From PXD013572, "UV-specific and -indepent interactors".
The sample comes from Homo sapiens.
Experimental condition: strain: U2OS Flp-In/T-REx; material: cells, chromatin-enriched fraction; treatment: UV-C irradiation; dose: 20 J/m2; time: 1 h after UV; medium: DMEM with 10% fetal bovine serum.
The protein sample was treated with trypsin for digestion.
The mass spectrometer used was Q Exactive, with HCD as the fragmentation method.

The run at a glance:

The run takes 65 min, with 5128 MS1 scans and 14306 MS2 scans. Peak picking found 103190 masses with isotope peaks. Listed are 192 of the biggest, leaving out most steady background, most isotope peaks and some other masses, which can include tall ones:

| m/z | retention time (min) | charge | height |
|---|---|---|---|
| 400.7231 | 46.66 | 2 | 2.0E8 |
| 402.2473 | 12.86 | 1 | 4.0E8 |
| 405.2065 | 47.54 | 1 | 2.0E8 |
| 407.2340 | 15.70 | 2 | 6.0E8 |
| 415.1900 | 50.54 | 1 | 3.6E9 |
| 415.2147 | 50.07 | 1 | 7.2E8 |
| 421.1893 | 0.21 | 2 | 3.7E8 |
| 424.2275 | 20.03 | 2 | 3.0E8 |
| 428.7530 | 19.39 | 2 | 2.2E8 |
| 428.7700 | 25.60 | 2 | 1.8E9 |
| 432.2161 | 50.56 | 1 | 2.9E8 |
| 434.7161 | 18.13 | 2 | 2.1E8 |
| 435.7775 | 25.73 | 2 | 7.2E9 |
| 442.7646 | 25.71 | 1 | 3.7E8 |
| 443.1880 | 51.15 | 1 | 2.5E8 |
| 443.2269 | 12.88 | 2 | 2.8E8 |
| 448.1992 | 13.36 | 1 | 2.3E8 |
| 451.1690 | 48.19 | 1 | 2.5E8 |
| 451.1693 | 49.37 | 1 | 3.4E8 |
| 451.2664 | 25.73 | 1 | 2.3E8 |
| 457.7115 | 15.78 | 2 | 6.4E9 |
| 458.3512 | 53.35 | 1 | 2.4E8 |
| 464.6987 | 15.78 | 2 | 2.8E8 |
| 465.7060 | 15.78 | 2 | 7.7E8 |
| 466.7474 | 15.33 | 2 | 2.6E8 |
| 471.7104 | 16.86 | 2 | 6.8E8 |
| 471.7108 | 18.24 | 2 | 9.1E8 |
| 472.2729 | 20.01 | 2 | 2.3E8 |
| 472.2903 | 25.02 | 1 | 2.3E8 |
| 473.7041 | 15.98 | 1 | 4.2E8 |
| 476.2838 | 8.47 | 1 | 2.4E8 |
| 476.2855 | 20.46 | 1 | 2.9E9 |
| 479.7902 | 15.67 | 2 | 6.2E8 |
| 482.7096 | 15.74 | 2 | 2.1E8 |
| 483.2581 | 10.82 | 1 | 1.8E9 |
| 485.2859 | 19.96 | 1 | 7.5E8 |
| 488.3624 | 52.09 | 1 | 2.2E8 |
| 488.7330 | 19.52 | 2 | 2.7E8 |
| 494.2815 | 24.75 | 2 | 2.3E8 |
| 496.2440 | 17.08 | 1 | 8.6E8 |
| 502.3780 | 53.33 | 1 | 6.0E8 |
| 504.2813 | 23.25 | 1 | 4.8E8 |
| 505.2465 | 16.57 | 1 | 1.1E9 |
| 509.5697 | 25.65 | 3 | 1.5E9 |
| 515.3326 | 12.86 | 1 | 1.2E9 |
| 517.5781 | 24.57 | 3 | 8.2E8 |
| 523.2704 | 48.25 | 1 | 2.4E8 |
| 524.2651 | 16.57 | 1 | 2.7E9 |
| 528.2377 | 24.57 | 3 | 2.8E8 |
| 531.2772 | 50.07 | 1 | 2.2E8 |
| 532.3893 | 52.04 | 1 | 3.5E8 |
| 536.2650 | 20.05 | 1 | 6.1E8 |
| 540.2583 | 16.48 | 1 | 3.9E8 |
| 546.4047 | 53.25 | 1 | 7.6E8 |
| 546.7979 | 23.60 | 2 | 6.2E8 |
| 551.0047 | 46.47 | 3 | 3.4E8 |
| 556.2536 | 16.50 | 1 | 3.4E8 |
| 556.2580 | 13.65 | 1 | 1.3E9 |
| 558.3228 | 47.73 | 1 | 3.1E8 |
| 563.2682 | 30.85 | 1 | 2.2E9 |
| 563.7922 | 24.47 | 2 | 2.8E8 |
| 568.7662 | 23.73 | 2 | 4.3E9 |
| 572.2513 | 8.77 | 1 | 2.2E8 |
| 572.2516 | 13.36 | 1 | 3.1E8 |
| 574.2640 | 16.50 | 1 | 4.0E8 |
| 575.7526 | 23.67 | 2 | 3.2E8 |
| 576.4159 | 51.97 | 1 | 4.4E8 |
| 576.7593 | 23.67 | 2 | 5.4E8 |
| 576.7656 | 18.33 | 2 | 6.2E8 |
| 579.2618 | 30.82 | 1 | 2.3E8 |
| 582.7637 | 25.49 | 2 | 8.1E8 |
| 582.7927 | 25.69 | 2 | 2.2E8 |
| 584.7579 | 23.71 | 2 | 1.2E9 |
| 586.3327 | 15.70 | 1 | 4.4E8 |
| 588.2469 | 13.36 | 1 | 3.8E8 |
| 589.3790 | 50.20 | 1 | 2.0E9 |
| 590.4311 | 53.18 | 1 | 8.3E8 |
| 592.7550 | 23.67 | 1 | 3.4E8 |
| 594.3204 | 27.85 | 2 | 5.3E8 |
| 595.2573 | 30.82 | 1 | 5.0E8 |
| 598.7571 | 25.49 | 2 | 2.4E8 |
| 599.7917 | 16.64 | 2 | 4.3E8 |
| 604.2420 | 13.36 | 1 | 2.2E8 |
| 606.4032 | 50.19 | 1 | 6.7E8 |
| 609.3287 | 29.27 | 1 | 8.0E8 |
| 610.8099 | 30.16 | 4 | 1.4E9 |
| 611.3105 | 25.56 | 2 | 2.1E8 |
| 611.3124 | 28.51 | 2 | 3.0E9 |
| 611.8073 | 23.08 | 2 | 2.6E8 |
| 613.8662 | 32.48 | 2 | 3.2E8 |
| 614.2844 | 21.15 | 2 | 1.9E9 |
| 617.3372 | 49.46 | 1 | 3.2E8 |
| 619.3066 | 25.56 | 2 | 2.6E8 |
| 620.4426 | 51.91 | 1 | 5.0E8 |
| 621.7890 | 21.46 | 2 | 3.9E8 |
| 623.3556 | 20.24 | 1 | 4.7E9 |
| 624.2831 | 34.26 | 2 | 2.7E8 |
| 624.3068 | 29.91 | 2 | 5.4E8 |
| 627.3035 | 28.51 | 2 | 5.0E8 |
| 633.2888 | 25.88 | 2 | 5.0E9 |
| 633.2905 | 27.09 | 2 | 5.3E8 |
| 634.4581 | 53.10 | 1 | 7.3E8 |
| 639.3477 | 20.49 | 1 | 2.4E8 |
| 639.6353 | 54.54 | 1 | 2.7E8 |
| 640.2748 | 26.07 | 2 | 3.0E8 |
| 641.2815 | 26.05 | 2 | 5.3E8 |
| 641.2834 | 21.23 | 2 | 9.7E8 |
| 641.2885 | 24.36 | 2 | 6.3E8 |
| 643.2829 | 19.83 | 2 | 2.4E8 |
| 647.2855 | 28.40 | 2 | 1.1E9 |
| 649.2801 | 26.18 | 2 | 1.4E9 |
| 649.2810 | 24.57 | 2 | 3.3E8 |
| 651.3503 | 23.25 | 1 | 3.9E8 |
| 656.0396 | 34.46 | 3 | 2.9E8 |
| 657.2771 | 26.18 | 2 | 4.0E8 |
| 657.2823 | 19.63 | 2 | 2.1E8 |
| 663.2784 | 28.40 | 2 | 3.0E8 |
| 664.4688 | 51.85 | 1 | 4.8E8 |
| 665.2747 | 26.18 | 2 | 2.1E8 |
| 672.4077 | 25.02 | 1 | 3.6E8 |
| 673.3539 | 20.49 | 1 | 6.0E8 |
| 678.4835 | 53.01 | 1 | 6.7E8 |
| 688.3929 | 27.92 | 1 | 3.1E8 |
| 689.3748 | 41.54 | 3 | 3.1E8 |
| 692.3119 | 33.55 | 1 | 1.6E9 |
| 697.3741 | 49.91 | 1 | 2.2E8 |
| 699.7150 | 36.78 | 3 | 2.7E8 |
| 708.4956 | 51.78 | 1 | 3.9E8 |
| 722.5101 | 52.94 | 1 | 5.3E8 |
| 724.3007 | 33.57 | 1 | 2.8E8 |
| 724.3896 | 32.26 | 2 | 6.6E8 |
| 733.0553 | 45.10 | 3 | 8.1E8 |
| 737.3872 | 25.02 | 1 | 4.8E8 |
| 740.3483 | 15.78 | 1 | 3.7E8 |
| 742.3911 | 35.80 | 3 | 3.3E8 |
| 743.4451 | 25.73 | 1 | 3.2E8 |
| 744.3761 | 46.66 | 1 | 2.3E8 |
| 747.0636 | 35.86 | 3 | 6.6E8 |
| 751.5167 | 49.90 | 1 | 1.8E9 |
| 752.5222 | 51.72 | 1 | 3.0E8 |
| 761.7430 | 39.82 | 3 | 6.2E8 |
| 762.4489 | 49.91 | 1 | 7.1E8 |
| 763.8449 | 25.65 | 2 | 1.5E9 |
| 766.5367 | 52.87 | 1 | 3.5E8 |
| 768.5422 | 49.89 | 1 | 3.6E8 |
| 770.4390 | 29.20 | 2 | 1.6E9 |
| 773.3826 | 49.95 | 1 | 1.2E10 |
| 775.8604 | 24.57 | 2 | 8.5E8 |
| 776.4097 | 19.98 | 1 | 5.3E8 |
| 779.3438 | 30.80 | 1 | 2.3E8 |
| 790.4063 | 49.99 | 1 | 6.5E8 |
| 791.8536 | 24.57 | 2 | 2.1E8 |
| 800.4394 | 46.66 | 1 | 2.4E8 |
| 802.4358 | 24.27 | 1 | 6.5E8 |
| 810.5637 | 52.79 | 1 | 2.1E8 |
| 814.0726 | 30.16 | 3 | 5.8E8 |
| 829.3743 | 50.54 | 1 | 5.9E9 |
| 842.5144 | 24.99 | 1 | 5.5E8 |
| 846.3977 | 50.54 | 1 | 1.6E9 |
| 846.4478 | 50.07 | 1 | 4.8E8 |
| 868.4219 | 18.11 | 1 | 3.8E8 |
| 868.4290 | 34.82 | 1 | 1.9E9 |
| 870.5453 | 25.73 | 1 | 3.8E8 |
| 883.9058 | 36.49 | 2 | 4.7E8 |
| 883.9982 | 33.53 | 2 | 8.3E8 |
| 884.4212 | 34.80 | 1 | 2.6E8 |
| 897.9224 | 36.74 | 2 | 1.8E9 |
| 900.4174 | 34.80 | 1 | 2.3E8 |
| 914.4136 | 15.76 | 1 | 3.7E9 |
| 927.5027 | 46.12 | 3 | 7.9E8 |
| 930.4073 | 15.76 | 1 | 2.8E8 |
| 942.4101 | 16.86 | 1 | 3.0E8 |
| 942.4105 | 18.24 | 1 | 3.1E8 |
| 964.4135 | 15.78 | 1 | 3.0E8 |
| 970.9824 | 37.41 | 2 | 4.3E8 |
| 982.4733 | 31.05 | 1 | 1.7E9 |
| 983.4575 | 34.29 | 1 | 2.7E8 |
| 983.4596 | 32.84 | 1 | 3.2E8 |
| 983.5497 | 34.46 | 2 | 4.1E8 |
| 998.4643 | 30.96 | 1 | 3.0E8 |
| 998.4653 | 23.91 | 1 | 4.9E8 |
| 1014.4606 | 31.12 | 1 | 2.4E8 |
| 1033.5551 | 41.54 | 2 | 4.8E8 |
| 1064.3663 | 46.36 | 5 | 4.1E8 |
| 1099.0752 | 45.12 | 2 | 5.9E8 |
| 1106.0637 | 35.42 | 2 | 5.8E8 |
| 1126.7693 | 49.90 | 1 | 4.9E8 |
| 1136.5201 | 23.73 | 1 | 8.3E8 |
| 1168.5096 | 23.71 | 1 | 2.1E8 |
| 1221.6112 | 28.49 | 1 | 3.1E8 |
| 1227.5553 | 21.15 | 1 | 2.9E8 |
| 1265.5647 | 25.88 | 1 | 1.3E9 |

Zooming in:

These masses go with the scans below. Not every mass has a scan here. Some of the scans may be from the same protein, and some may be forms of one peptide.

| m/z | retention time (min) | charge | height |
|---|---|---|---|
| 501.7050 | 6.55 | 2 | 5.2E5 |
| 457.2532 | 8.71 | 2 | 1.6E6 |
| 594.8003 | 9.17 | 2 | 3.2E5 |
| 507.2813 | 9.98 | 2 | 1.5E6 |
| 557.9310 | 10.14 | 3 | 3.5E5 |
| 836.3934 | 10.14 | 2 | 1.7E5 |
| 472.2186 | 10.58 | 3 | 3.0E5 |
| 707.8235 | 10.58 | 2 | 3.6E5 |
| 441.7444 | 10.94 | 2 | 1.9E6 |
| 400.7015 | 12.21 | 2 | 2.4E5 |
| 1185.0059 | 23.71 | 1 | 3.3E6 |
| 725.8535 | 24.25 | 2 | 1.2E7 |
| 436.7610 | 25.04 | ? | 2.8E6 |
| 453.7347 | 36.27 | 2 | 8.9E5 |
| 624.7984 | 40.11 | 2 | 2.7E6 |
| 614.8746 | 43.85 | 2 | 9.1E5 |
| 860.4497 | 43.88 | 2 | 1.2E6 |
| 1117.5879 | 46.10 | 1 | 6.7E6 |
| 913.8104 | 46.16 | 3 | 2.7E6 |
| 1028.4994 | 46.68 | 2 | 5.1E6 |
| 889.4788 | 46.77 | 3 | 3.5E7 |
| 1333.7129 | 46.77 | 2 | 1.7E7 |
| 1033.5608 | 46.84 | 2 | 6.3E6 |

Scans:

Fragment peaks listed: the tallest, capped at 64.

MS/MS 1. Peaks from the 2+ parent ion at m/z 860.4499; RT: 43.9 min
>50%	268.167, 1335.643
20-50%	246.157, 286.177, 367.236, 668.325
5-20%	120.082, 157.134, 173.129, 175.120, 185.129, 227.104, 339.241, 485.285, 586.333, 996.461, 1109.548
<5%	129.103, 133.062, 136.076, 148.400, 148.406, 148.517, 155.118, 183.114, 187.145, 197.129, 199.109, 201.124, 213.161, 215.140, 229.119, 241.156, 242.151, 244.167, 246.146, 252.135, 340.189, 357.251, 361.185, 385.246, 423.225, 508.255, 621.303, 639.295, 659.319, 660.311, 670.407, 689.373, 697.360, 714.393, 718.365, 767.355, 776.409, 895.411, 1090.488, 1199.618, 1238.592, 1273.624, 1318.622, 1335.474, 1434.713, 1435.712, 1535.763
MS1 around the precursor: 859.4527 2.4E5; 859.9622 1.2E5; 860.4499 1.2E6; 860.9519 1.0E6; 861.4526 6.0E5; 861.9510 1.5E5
Peptide call: ALTVPELTQQMFDAR - confident
Peaks accounted for: [(1335.643, "y11"), (268.167, "b3-H2O"), (286.177, "b3"), (367.236, "b4-H2O"), (246.157, "y2"), (668.325, "y11(2+)"), (996.461, "y8"), (185.129, "b2"), (227.104, "PE internal"), (1109.548, "y9"), (157.134, "a2"), (173.129, "TV-CO internal"), (175.120, "y1"), (120.082, "imm. F"), (895.411, "y7"), (639.295, "y5"), (508.255, "y4"), (340.189, "PEL internal"), (197.129, "VP internal"), (767.355, "y6"), (1238.592, "y10"), (357.251, "a4"), (1435.712, "y12 iso1"), (199.109, "PE-CO internal"), (385.246, "b4"), (1318.622, "y11-NH3"), (187.145, "LT-CO internal"), (697.360, "PELTQQ internal"), (215.140, "LT internal"), (361.185, "y3"), (183.114, "TV-H2O internal"), (659.319, "y11-H2O(2+)"), (1434.713, "y12"), (201.124, "TV internal"), (1535.763, "y13")]

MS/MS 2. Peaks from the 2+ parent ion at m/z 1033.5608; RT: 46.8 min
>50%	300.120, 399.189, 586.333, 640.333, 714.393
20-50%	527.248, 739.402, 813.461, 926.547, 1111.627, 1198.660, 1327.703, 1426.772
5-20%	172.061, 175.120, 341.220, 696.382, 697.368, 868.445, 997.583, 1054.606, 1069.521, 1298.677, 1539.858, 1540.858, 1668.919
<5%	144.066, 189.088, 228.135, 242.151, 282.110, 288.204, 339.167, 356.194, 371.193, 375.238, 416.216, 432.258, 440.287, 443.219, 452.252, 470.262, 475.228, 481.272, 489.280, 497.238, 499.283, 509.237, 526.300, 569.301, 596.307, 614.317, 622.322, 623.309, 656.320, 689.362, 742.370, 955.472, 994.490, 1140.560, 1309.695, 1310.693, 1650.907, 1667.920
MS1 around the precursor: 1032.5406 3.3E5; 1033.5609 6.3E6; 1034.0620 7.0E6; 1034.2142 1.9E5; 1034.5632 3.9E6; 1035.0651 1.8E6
Peptide call: no peptide assigned

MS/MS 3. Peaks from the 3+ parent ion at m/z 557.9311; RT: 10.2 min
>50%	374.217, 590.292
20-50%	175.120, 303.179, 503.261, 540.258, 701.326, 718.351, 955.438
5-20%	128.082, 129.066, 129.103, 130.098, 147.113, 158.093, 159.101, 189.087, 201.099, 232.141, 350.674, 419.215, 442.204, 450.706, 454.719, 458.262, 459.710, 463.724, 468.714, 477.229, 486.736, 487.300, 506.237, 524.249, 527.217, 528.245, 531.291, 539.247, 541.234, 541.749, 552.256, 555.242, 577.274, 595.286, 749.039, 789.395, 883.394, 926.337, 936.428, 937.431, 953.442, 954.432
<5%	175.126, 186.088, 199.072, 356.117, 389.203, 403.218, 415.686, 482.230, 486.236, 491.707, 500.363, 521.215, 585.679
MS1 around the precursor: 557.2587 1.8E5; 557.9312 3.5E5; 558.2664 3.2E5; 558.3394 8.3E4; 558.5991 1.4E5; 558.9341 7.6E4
Peptide call: EKEHASGSGAQSEAAGR - confident
Peaks accounted for: [(590.292, "y6"), (374.217, "y4"), (175.120, "y1"), (718.351, "y7"), (303.179, "y3"), (503.261, "y5"), (701.326, "y7-NH3"), (954.432, "b10"), (350.674, "y7-H2O(2+)"), (158.093, "y1-NH3"), (232.141, "y2"), (524.249, "b4"), (539.247, "y12(2+)"), (937.431, "b10-H2O iso1"), (468.714, "b10-H2O(2+)"), (541.749, "b11(2+)"), (883.394, "b9"), (936.428, "b10-H2O"), (552.256, "p-NH3(3+)"), (577.274, "b5-H2O"), (129.066, "GA internal"), (595.286, "b5"), (506.237, "b4-H2O"), (442.204, "b9(2+)"), (789.395, "y8"), (486.236, "y5-NH3")]

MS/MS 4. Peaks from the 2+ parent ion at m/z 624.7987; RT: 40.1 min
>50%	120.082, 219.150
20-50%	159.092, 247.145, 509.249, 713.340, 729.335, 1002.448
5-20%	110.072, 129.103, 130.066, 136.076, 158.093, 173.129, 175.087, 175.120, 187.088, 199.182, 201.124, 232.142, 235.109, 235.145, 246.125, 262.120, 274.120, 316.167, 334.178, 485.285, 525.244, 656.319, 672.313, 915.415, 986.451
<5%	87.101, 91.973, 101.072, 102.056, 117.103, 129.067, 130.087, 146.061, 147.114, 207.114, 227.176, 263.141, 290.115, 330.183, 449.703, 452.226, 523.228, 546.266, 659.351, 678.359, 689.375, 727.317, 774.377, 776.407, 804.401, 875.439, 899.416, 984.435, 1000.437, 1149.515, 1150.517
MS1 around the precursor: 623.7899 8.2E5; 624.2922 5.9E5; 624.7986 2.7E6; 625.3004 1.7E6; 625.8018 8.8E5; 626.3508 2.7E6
Peptide call: VFSW[Oxidation]GFGGYGR - leaning
Peaks accounted for: [(120.082, "imm. F"), (219.150, "a2"), (1002.448, "y9"), (713.340, "y7"), (247.145, "b2"), (159.092, "imm. W"), (509.249, "y5"), (136.076, "imm. Y"), (915.415, "y8"), (175.120, "y1"), (334.178, "b3"), (235.109, "FS internal"), (656.319, "y6"), (232.142, "y2"), (158.093, "y1-NH3"), (316.167, "b3-H2O"), (262.120, "GFG internal"), (1150.517, "y10 iso1"), (1149.515, "y10"), (452.226, "y4"), (207.114, "FS-CO internal"), (290.115, "SW[Oxidation] internal"), (449.703, "y8-NH3(2+)"), (984.435, "y9-H2O")]

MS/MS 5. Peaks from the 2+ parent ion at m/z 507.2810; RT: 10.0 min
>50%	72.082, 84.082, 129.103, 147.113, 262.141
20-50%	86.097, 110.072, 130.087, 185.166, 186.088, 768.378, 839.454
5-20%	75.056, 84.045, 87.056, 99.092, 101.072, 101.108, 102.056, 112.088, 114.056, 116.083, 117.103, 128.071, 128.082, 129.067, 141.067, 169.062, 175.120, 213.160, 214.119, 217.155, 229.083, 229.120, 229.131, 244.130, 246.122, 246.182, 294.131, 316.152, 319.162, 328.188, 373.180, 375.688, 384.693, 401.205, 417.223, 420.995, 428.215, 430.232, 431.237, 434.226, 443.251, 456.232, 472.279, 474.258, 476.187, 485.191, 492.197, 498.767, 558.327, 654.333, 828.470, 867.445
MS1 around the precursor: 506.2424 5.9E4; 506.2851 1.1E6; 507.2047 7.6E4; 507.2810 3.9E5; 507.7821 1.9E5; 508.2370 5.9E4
Peptide call: GQNRPTNVK - confident
Peaks accounted for: [(147.113, "y1"), (72.082, "imm. V"), (129.103, "y1-H2O"), (84.082, "imm. K-NH3"), (130.087, "y1-NH3"), (768.378, "b7"), (186.088, "b2"), (839.454, "a8"), (246.182, "y2"), (867.445, "b8"), (456.232, "b4"), (498.767, "p-NH3(2+)"), (169.062, "b2-NH3"), (375.688, "b7-H2O(2+)"), (434.226, "b8(2+)"), (84.045, "imm. Q-NH3"), (654.333, "b6"), (112.088, "imm. R-NH3"), (558.327, "y5"), (384.693, "b7(2+)"), (828.470, "y7"), (87.056, "imm. N"), (101.072, "imm. Q"), (101.108, "imm. K")]

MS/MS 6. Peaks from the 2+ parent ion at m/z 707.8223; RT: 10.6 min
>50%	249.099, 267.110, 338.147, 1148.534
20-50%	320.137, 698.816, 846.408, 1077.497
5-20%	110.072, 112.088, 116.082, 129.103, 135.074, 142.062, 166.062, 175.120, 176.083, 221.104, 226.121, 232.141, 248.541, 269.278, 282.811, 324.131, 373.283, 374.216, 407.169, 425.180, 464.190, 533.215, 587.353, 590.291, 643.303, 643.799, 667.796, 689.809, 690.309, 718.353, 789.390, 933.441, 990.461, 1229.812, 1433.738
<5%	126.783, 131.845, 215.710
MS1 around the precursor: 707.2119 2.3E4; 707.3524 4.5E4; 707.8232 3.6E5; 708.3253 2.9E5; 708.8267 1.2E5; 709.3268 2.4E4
Compared with scan 3, this peptide measures about 257.14 Da lighter. Recurring here: scan 3's y1, y2, y4, y6, y7 and y8. Moved by the same mass: scan 3's b4 to 267.110 (b2 here), b5 to 338.147 (b3 here).
Peptide call: EHASGSGAQSEAAGR - confident
Peaks accounted for: [(267.110, "b2"), (249.099, "b2-H2O"), (1148.534, "y13"), (338.147, "b3"), (1077.497, "y12"), (320.137, "b3-H2O"), (846.408, "y9"), (698.816, "p-H2O(2+)"), (990.461, "y11"), (110.072, "imm. H"), (374.216, "y4"), (643.799, "y14(2+) iso1"), (175.120, "y1"), (933.441, "y10"), (232.141, "y2"), (718.353, "y7"), (643.303, "y14(2+)"), (425.180, "b4"), (590.291, "y6"), (407.169, "b4-H2O"), (789.390, "y8"), (464.190, "b5-H2O"), (112.088, "imm. R-NH3")]

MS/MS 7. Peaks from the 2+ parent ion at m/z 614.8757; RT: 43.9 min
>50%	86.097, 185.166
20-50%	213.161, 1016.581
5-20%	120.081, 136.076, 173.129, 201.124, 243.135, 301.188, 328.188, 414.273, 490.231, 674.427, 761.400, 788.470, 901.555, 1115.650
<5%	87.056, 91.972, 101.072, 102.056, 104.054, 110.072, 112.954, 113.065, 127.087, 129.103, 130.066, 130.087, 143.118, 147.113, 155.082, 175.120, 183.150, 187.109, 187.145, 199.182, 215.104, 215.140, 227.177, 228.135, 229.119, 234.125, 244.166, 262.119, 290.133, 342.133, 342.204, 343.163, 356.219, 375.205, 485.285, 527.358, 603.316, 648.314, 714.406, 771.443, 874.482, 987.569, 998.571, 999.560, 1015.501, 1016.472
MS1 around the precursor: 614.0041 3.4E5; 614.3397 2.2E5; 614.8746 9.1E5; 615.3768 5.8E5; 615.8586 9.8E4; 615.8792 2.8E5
Peptide call: IVDLNFLIGPK - confident
Peaks accounted for: [(86.097, "imm. L/I"), (185.166, "a2"), (1016.581, "y9"), (213.161, "b2"), (301.188, "y3"), (788.470, "y7"), (328.188, "b3"), (201.124, "DL-CO internal"), (901.555, "y8"), (120.081, "imm. F"), (414.273, "y4"), (1115.650, "y10"), (674.427, "y6"), (490.231, "DLNF internal"), (527.358, "y5"), (244.166, "y2"), (129.103, "y1-H2O"), (147.113, "y1"), (229.119, "DL internal"), (199.182, "LI-CO internal"), (228.135, "LN internal"), (375.205, "LNF internal"), (227.177, "LI internal"), (343.163, "DLN internal"), (771.443, "y7-NH3"), (155.082, "GP internal"), (215.104, "VD internal"), (127.087, "GP-CO internal"), (262.119, "NF internal"), (998.571, "y9-H2O"), (187.109, "VD-CO internal"), (87.056, "imm. N"), (130.087, "y1-NH3"), (999.560, "y9-NH3"), (234.125, "NF-CO internal")]

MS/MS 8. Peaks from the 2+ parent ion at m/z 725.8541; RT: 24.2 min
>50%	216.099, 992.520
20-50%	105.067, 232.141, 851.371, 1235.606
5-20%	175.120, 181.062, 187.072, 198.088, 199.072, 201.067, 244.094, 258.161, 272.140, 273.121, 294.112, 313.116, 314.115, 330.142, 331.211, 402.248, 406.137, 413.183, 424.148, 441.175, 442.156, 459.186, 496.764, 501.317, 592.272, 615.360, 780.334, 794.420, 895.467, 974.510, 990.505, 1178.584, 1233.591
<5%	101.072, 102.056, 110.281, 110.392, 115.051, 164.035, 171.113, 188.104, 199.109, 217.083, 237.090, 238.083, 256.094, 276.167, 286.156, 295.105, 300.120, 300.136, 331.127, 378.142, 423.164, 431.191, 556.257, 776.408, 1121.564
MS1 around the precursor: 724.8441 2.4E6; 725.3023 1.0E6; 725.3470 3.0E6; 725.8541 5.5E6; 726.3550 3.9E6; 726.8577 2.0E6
Peptide call: no peptide assigned

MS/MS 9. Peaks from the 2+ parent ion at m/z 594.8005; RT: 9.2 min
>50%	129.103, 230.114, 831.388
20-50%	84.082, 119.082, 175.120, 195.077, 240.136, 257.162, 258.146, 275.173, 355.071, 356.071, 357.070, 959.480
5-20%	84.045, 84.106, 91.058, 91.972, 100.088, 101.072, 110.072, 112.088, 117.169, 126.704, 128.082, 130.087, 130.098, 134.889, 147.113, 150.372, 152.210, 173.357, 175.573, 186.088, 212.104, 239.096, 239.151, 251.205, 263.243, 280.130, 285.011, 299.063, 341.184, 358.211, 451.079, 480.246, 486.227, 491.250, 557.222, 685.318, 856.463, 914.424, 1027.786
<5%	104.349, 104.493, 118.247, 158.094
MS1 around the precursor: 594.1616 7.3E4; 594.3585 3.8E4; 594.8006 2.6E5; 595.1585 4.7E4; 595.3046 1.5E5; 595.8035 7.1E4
Peptide call: TQKPNETDQK - confident
Peaks accounted for: [(129.103, "y1-H2O"), (831.388, "y7"), (230.114, "b2"), (84.082, "imm. K-NH3"), (275.173, "y2"), (258.146, "y2-NH3"), (959.480, "y8"), (257.162, "y2-H2O"), (557.222, "PNETD internal"), (212.104, "b2-H2O"), (480.246, "y8(2+)"), (147.113, "y1"), (914.424, "b8"), (358.211, "b3"), (84.045, "imm. E-H2O"), (130.087, "y1-NH3"), (491.250, "y4"), (341.184, "b3-NH3"), (101.072, "imm. Q")]

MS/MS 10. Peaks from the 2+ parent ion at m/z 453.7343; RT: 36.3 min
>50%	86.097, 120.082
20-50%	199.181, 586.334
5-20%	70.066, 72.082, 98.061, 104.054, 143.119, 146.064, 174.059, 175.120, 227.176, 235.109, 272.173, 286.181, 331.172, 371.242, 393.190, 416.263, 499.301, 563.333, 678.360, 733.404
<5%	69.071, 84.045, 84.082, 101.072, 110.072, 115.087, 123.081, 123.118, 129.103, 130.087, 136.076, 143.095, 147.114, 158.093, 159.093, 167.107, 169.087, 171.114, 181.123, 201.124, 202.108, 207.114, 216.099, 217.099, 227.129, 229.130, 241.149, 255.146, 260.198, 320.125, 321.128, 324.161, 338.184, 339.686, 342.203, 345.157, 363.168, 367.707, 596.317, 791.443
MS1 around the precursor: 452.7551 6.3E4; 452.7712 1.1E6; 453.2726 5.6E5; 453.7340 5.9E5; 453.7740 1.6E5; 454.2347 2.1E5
Peptide call: [Acetyl]-MFSQVPR - confident
Peaks accounted for: [(120.082, "imm. F"), (586.334, "y5"), (272.173, "y2"), (146.064, "a1"), (175.120, "y1"), (104.054, "imm. M"), (499.301, "y4"), (371.242, "y3"), (70.066, "imm. P"), (72.082, "imm. V"), (235.109, "FS internal"), (733.404, "y6"), (174.059, "b1"), (207.114, "FS-CO internal"), (321.128, "b2"), (255.146, "y2-NH3"), (101.072, "imm. Q"), (84.045, "imm. Q-NH3"), (216.099, "SQ internal"), (345.157, "FSQ-H2O internal"), (363.168, "FSQ internal"), (158.093, "y1-NH3"), (217.099, "FS-H2O internal")]
Looks chimeric with: ILDFGLAR, 2+, precursor 452.77. Ions: b2 227.176, b3 342.203, y4 416.263, y5 563.333, y6 678.360, y7 791.443

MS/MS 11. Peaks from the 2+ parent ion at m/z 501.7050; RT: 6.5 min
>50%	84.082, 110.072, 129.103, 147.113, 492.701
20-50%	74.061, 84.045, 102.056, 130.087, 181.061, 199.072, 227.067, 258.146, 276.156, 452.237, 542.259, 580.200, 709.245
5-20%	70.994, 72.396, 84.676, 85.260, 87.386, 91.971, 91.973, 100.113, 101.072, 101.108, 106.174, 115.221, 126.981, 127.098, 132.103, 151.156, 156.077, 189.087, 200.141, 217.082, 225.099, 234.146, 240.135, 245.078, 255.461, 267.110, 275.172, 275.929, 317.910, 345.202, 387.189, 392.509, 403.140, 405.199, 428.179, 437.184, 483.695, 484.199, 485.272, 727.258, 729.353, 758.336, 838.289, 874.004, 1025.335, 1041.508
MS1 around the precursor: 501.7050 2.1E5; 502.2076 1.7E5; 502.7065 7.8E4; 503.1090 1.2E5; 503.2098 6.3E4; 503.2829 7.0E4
Peptide call: EDTDHEEK - confident
Peaks accounted for: [(84.082, "imm. K-NH3"), (129.103, "y1-H2O"), (110.072, "imm. H"), (492.701, "p-H2O(2+)"), (147.113, "y1"), (130.087, "y1-NH3"), (102.056, "a1"), (258.146, "y2-H2O"), (74.061, "imm. T"), (84.045, "imm. E-H2O"), (542.259, "y4"), (227.067, "b2-H2O"), (580.200, "b5-H2O"), (709.245, "b6-H2O"), (276.156, "y2"), (267.110, "HE internal"), (387.189, "y3-H2O"), (838.289, "b7-H2O"), (758.336, "y6"), (217.082, "a2"), (437.184, "y7(2+)"), (405.199, "y3"), (245.078, "b2"), (727.258, "b6"), (428.179, "y7-H2O(2+)"), (101.108, "imm. K")]

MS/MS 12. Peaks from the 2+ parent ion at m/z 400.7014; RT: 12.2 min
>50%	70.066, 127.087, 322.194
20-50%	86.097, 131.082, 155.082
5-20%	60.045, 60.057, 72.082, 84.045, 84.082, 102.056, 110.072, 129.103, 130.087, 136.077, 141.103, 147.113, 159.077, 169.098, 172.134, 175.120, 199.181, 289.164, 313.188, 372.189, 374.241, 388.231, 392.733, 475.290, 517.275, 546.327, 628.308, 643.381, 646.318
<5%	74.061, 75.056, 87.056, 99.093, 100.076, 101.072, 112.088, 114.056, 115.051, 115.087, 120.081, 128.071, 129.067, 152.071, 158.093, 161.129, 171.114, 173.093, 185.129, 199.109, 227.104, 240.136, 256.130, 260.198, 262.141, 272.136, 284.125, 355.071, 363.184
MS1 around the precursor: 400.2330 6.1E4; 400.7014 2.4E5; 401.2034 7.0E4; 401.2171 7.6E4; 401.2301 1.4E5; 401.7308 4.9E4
Peptide call: GPEEVNR - confident
Peaks accounted for: [(70.066, "imm. P"), (127.087, "a2"), (155.082, "b2"), (175.120, "y1"), (517.275, "y4"), (72.082, "imm. V"), (388.231, "y3"), (646.318, "y5"), (102.056, "imm. E"), (372.189, "y6(2+)"), (289.164, "y2"), (628.308, "y5-H2O"), (84.045, "imm. E-H2O"), (284.125, "b3"), (199.109, "PE-CO internal"), (227.104, "PE internal"), (256.130, "a3"), (87.056, "imm. N"), (272.136, "y2-NH3"), (363.184, "y6-H2O(2+)"), (112.088, "imm. R-NH3"), (158.093, "y1-NH3")]

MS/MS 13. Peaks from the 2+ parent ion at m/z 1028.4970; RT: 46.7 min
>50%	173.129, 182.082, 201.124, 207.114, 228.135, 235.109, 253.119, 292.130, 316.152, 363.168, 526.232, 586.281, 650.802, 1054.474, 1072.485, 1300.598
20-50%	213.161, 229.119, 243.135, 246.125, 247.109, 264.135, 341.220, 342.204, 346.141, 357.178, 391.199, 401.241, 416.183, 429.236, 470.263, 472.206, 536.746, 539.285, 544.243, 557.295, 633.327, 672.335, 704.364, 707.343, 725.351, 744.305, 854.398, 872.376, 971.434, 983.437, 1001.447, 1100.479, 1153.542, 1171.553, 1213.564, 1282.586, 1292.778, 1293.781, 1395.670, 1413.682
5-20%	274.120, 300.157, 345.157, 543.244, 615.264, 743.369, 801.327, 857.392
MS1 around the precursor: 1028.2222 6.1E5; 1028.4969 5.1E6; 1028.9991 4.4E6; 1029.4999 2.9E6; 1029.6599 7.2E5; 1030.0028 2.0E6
Peptide call: TVDLQDAEEAVELVQYAY - confident
Peaks accounted for: [(1300.598, "b12"), (316.152, "b3"), (363.168, "QYA internal"), (235.109, "y2-H2O"), (1072.485, "b10"), (228.135, "VQ internal"), (292.130, "QY internal"), (1054.474, "b10-H2O"), (526.232, "y4-H2O"), (173.129, "a2"), (201.124, "b2"), (182.082, "y1"), (253.119, "y2"), (264.135, "QY-CO internal"), (544.243, "y4"), (1282.586, "b12-H2O"), (1171.553, "b11"), (341.220, "LVQ internal"), (1001.447, "b9"), (416.183, "y3"), (229.119, "DL internal"), (1153.542, "b11-H2O"), (557.295, "b5"), (391.199, "VQY internal"), (725.351, "b7-H2O"), (243.135, "EL internal"), (357.178, "DLQ internal"), (429.236, "b4"), (1413.682, "b13"), (342.204, "VEL internal"), (983.437, "b9-H2O"), (854.398, "b8-H2O"), (470.263, "ELVQ internal"), (472.206, "DLQD internal"), (1395.670, "b13-H2O"), (213.161, "LV internal"), (401.241, "a4"), (539.285, "b5-H2O"), (300.157, "EAV internal")]

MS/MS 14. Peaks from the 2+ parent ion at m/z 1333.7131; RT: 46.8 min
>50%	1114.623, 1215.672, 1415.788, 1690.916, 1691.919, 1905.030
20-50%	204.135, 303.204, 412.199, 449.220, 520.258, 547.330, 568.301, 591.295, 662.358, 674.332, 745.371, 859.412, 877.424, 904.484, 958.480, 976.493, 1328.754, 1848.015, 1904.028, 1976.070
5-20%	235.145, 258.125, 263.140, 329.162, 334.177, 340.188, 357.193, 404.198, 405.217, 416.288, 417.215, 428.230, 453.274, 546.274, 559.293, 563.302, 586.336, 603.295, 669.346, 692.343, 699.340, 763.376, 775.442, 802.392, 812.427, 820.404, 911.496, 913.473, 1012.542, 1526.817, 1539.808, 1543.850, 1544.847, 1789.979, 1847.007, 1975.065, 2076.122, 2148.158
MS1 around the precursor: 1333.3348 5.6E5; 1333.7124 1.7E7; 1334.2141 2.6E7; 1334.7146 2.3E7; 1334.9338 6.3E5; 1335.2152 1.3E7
Peptide call: YVWAATAGGVFQSITPIEIDMIVGK - confident
Peaks accounted for: [(1114.623, "y10"), (1691.919, "y15 iso1"), (1215.672, "y11"), (1690.916, "y15"), (1415.788, "y13"), (1905.030, "y18 iso1"), (520.258, "b4"), (303.204, "y3"), (1904.028, "y18"), (674.332, "b6-H2O"), (745.371, "b7-H2O"), (662.358, "y6"), (591.295, "b5"), (568.301, "PIEID internal"), (904.484, "y8"), (449.220, "b3"), (547.330, "y5"), (877.424, "b9"), (204.135, "y2"), (1976.070, "y19 iso1"), (1328.754, "y12"), (958.480, "b10-H2O"), (1848.015, "y17 iso1"), (976.493, "b10"), (859.412, "b9-H2O"), (416.288, "y4"), (329.162, "WAA internal"), (699.340, "PIEIDM internal"), (340.188, "PIE internal"), (692.343, "b6"), (1526.817, "y14-NH3"), (775.442, "y7"), (1544.847, "y14 iso1"), (258.125, "WA internal"), (820.404, "b8"), (263.140, "b2"), (1543.850, "y14"), (1847.007, "y17"), (2076.122, "y20"), (1975.065, "y19"), (453.274, "PIEI internal"), (763.376, "b7"), (802.392, "b8-H2O"), (428.230, "VWAA internal"), (563.302, "a5"), (1789.979, "y16"), (357.193, "VWA internal"), (235.145, "a2")]

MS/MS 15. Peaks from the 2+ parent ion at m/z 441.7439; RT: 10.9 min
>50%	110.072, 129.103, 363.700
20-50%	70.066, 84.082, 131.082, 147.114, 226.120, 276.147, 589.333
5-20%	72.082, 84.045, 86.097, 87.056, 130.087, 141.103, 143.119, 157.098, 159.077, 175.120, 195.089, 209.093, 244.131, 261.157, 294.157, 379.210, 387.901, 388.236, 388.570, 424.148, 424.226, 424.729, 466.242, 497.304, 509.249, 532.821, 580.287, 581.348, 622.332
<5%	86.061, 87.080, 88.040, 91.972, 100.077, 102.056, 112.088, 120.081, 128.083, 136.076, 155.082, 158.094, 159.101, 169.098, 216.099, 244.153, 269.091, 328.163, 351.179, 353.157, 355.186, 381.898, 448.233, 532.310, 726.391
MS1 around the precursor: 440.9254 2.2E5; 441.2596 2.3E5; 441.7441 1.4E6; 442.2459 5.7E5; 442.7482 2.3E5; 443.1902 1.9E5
Peptide call: GVHGGTLNK - confident
Peaks accounted for: [(129.103, "a2"), (110.072, "imm. H"), (363.700, "y7(2+)"), (84.082, "imm. K-NH3"), (147.114, "y1"), (589.333, "y6"), (276.147, "b3-H2O"), (131.082, "GT-CO internal"), (130.087, "y1-NH3"), (294.157, "b3"), (86.097, "imm. L/I"), (72.082, "imm. V"), (87.056, "imm. N"), (261.157, "y2"), (159.077, "GT internal"), (244.131, "y2-NH3"), (157.098, "b2"), (509.249, "b6"), (195.089, "HG internal"), (622.332, "b7"), (726.391, "y7"), (351.179, "b4"), (216.099, "GGT internal"), (532.310, "y5"), (355.186, "y7-NH3(2+)"), (353.157, "HGGT internal")]

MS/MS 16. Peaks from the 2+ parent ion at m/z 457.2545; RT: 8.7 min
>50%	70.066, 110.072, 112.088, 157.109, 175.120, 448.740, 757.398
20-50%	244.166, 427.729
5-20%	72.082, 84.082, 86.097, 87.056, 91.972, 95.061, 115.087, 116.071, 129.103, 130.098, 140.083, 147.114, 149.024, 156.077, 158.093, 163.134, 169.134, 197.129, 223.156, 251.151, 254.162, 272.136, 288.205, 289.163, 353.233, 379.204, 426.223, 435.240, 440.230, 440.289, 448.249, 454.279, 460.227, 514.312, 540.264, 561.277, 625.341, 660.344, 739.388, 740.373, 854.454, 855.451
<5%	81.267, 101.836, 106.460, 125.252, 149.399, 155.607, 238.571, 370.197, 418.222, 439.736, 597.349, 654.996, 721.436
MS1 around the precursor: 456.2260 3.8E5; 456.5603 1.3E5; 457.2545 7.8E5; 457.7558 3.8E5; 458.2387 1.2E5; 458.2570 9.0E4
Peptide call: RPAREER - tentative
Peaks accounted for: [(448.740, "p-NH3(2+)"), (70.066, "imm. P"), (157.109, "y1-H2O"), (112.088, "imm. R-NH3"), (757.398, "y6"), (175.120, "y1"), (158.093, "y1-NH3"), (448.249, "p-H2O(2+)"), (379.204, "y6(2+)"), (660.344, "y5"), (254.162, "b2"), (739.388, "b6"), (740.373, "y6-NH3"), (370.197, "b6(2+)")]

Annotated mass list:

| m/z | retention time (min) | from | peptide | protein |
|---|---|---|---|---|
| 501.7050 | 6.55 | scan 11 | EDTDHEEK | PSIP1 |
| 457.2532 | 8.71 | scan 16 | RPAREER (uncertain) | - |
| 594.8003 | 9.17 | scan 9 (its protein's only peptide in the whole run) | TQKPNETDQK | CIRBP (or a close relative) (rests on one peptide) |
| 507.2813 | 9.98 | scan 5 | GQNRPTNVK | LSM14B |
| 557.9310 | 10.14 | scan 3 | EKEHASGSGAQSEAAGR | NUMA1 |
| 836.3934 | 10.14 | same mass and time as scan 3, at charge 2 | EKEHASGSGAQSEAAGR | NUMA1 |
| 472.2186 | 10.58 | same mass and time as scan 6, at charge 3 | EHASGSGAQSEAAGR | NUMA1 |
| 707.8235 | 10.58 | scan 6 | EHASGSGAQSEAAGR | NUMA1 |
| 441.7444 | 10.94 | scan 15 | GVHGGTLNK | PFN2 |
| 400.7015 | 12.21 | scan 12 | GPEEVNR | BAIAP2L1 |
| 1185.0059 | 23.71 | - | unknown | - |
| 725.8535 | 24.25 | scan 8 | unknown | - |
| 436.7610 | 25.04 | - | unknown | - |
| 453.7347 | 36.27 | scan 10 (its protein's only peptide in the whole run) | [Acetyl]-MFSQVPR | STARD13 (rests on one peptide) |
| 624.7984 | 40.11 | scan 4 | VFSW[Oxidation]GFGGYGR (uncertain) | RCC2, if the peptide is right |
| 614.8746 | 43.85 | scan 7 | IVDLNFLIGPK | ERCC3 |
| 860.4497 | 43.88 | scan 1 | ALTVPELTQQMFDAR | TUBB6 |
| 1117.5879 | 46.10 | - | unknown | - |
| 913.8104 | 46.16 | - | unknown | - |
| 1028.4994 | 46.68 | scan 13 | TVDLQDAEEAVELVQYAY | MCM3 |
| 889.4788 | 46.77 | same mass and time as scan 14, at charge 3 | YVWAATAGGVFQSITPIEIDMIVGK | PFN2 |
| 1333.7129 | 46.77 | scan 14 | YVWAATAGGVFQSITPIEIDMIVGK | PFN2 |
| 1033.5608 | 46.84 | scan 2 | unknown | - |

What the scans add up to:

- Scans 3 and 6: 2 peptides of Nuclear mitotic apparatus protein 1 (NUMA1, Q14980). These scans cover residues 1098-1114 of its 2115 residues.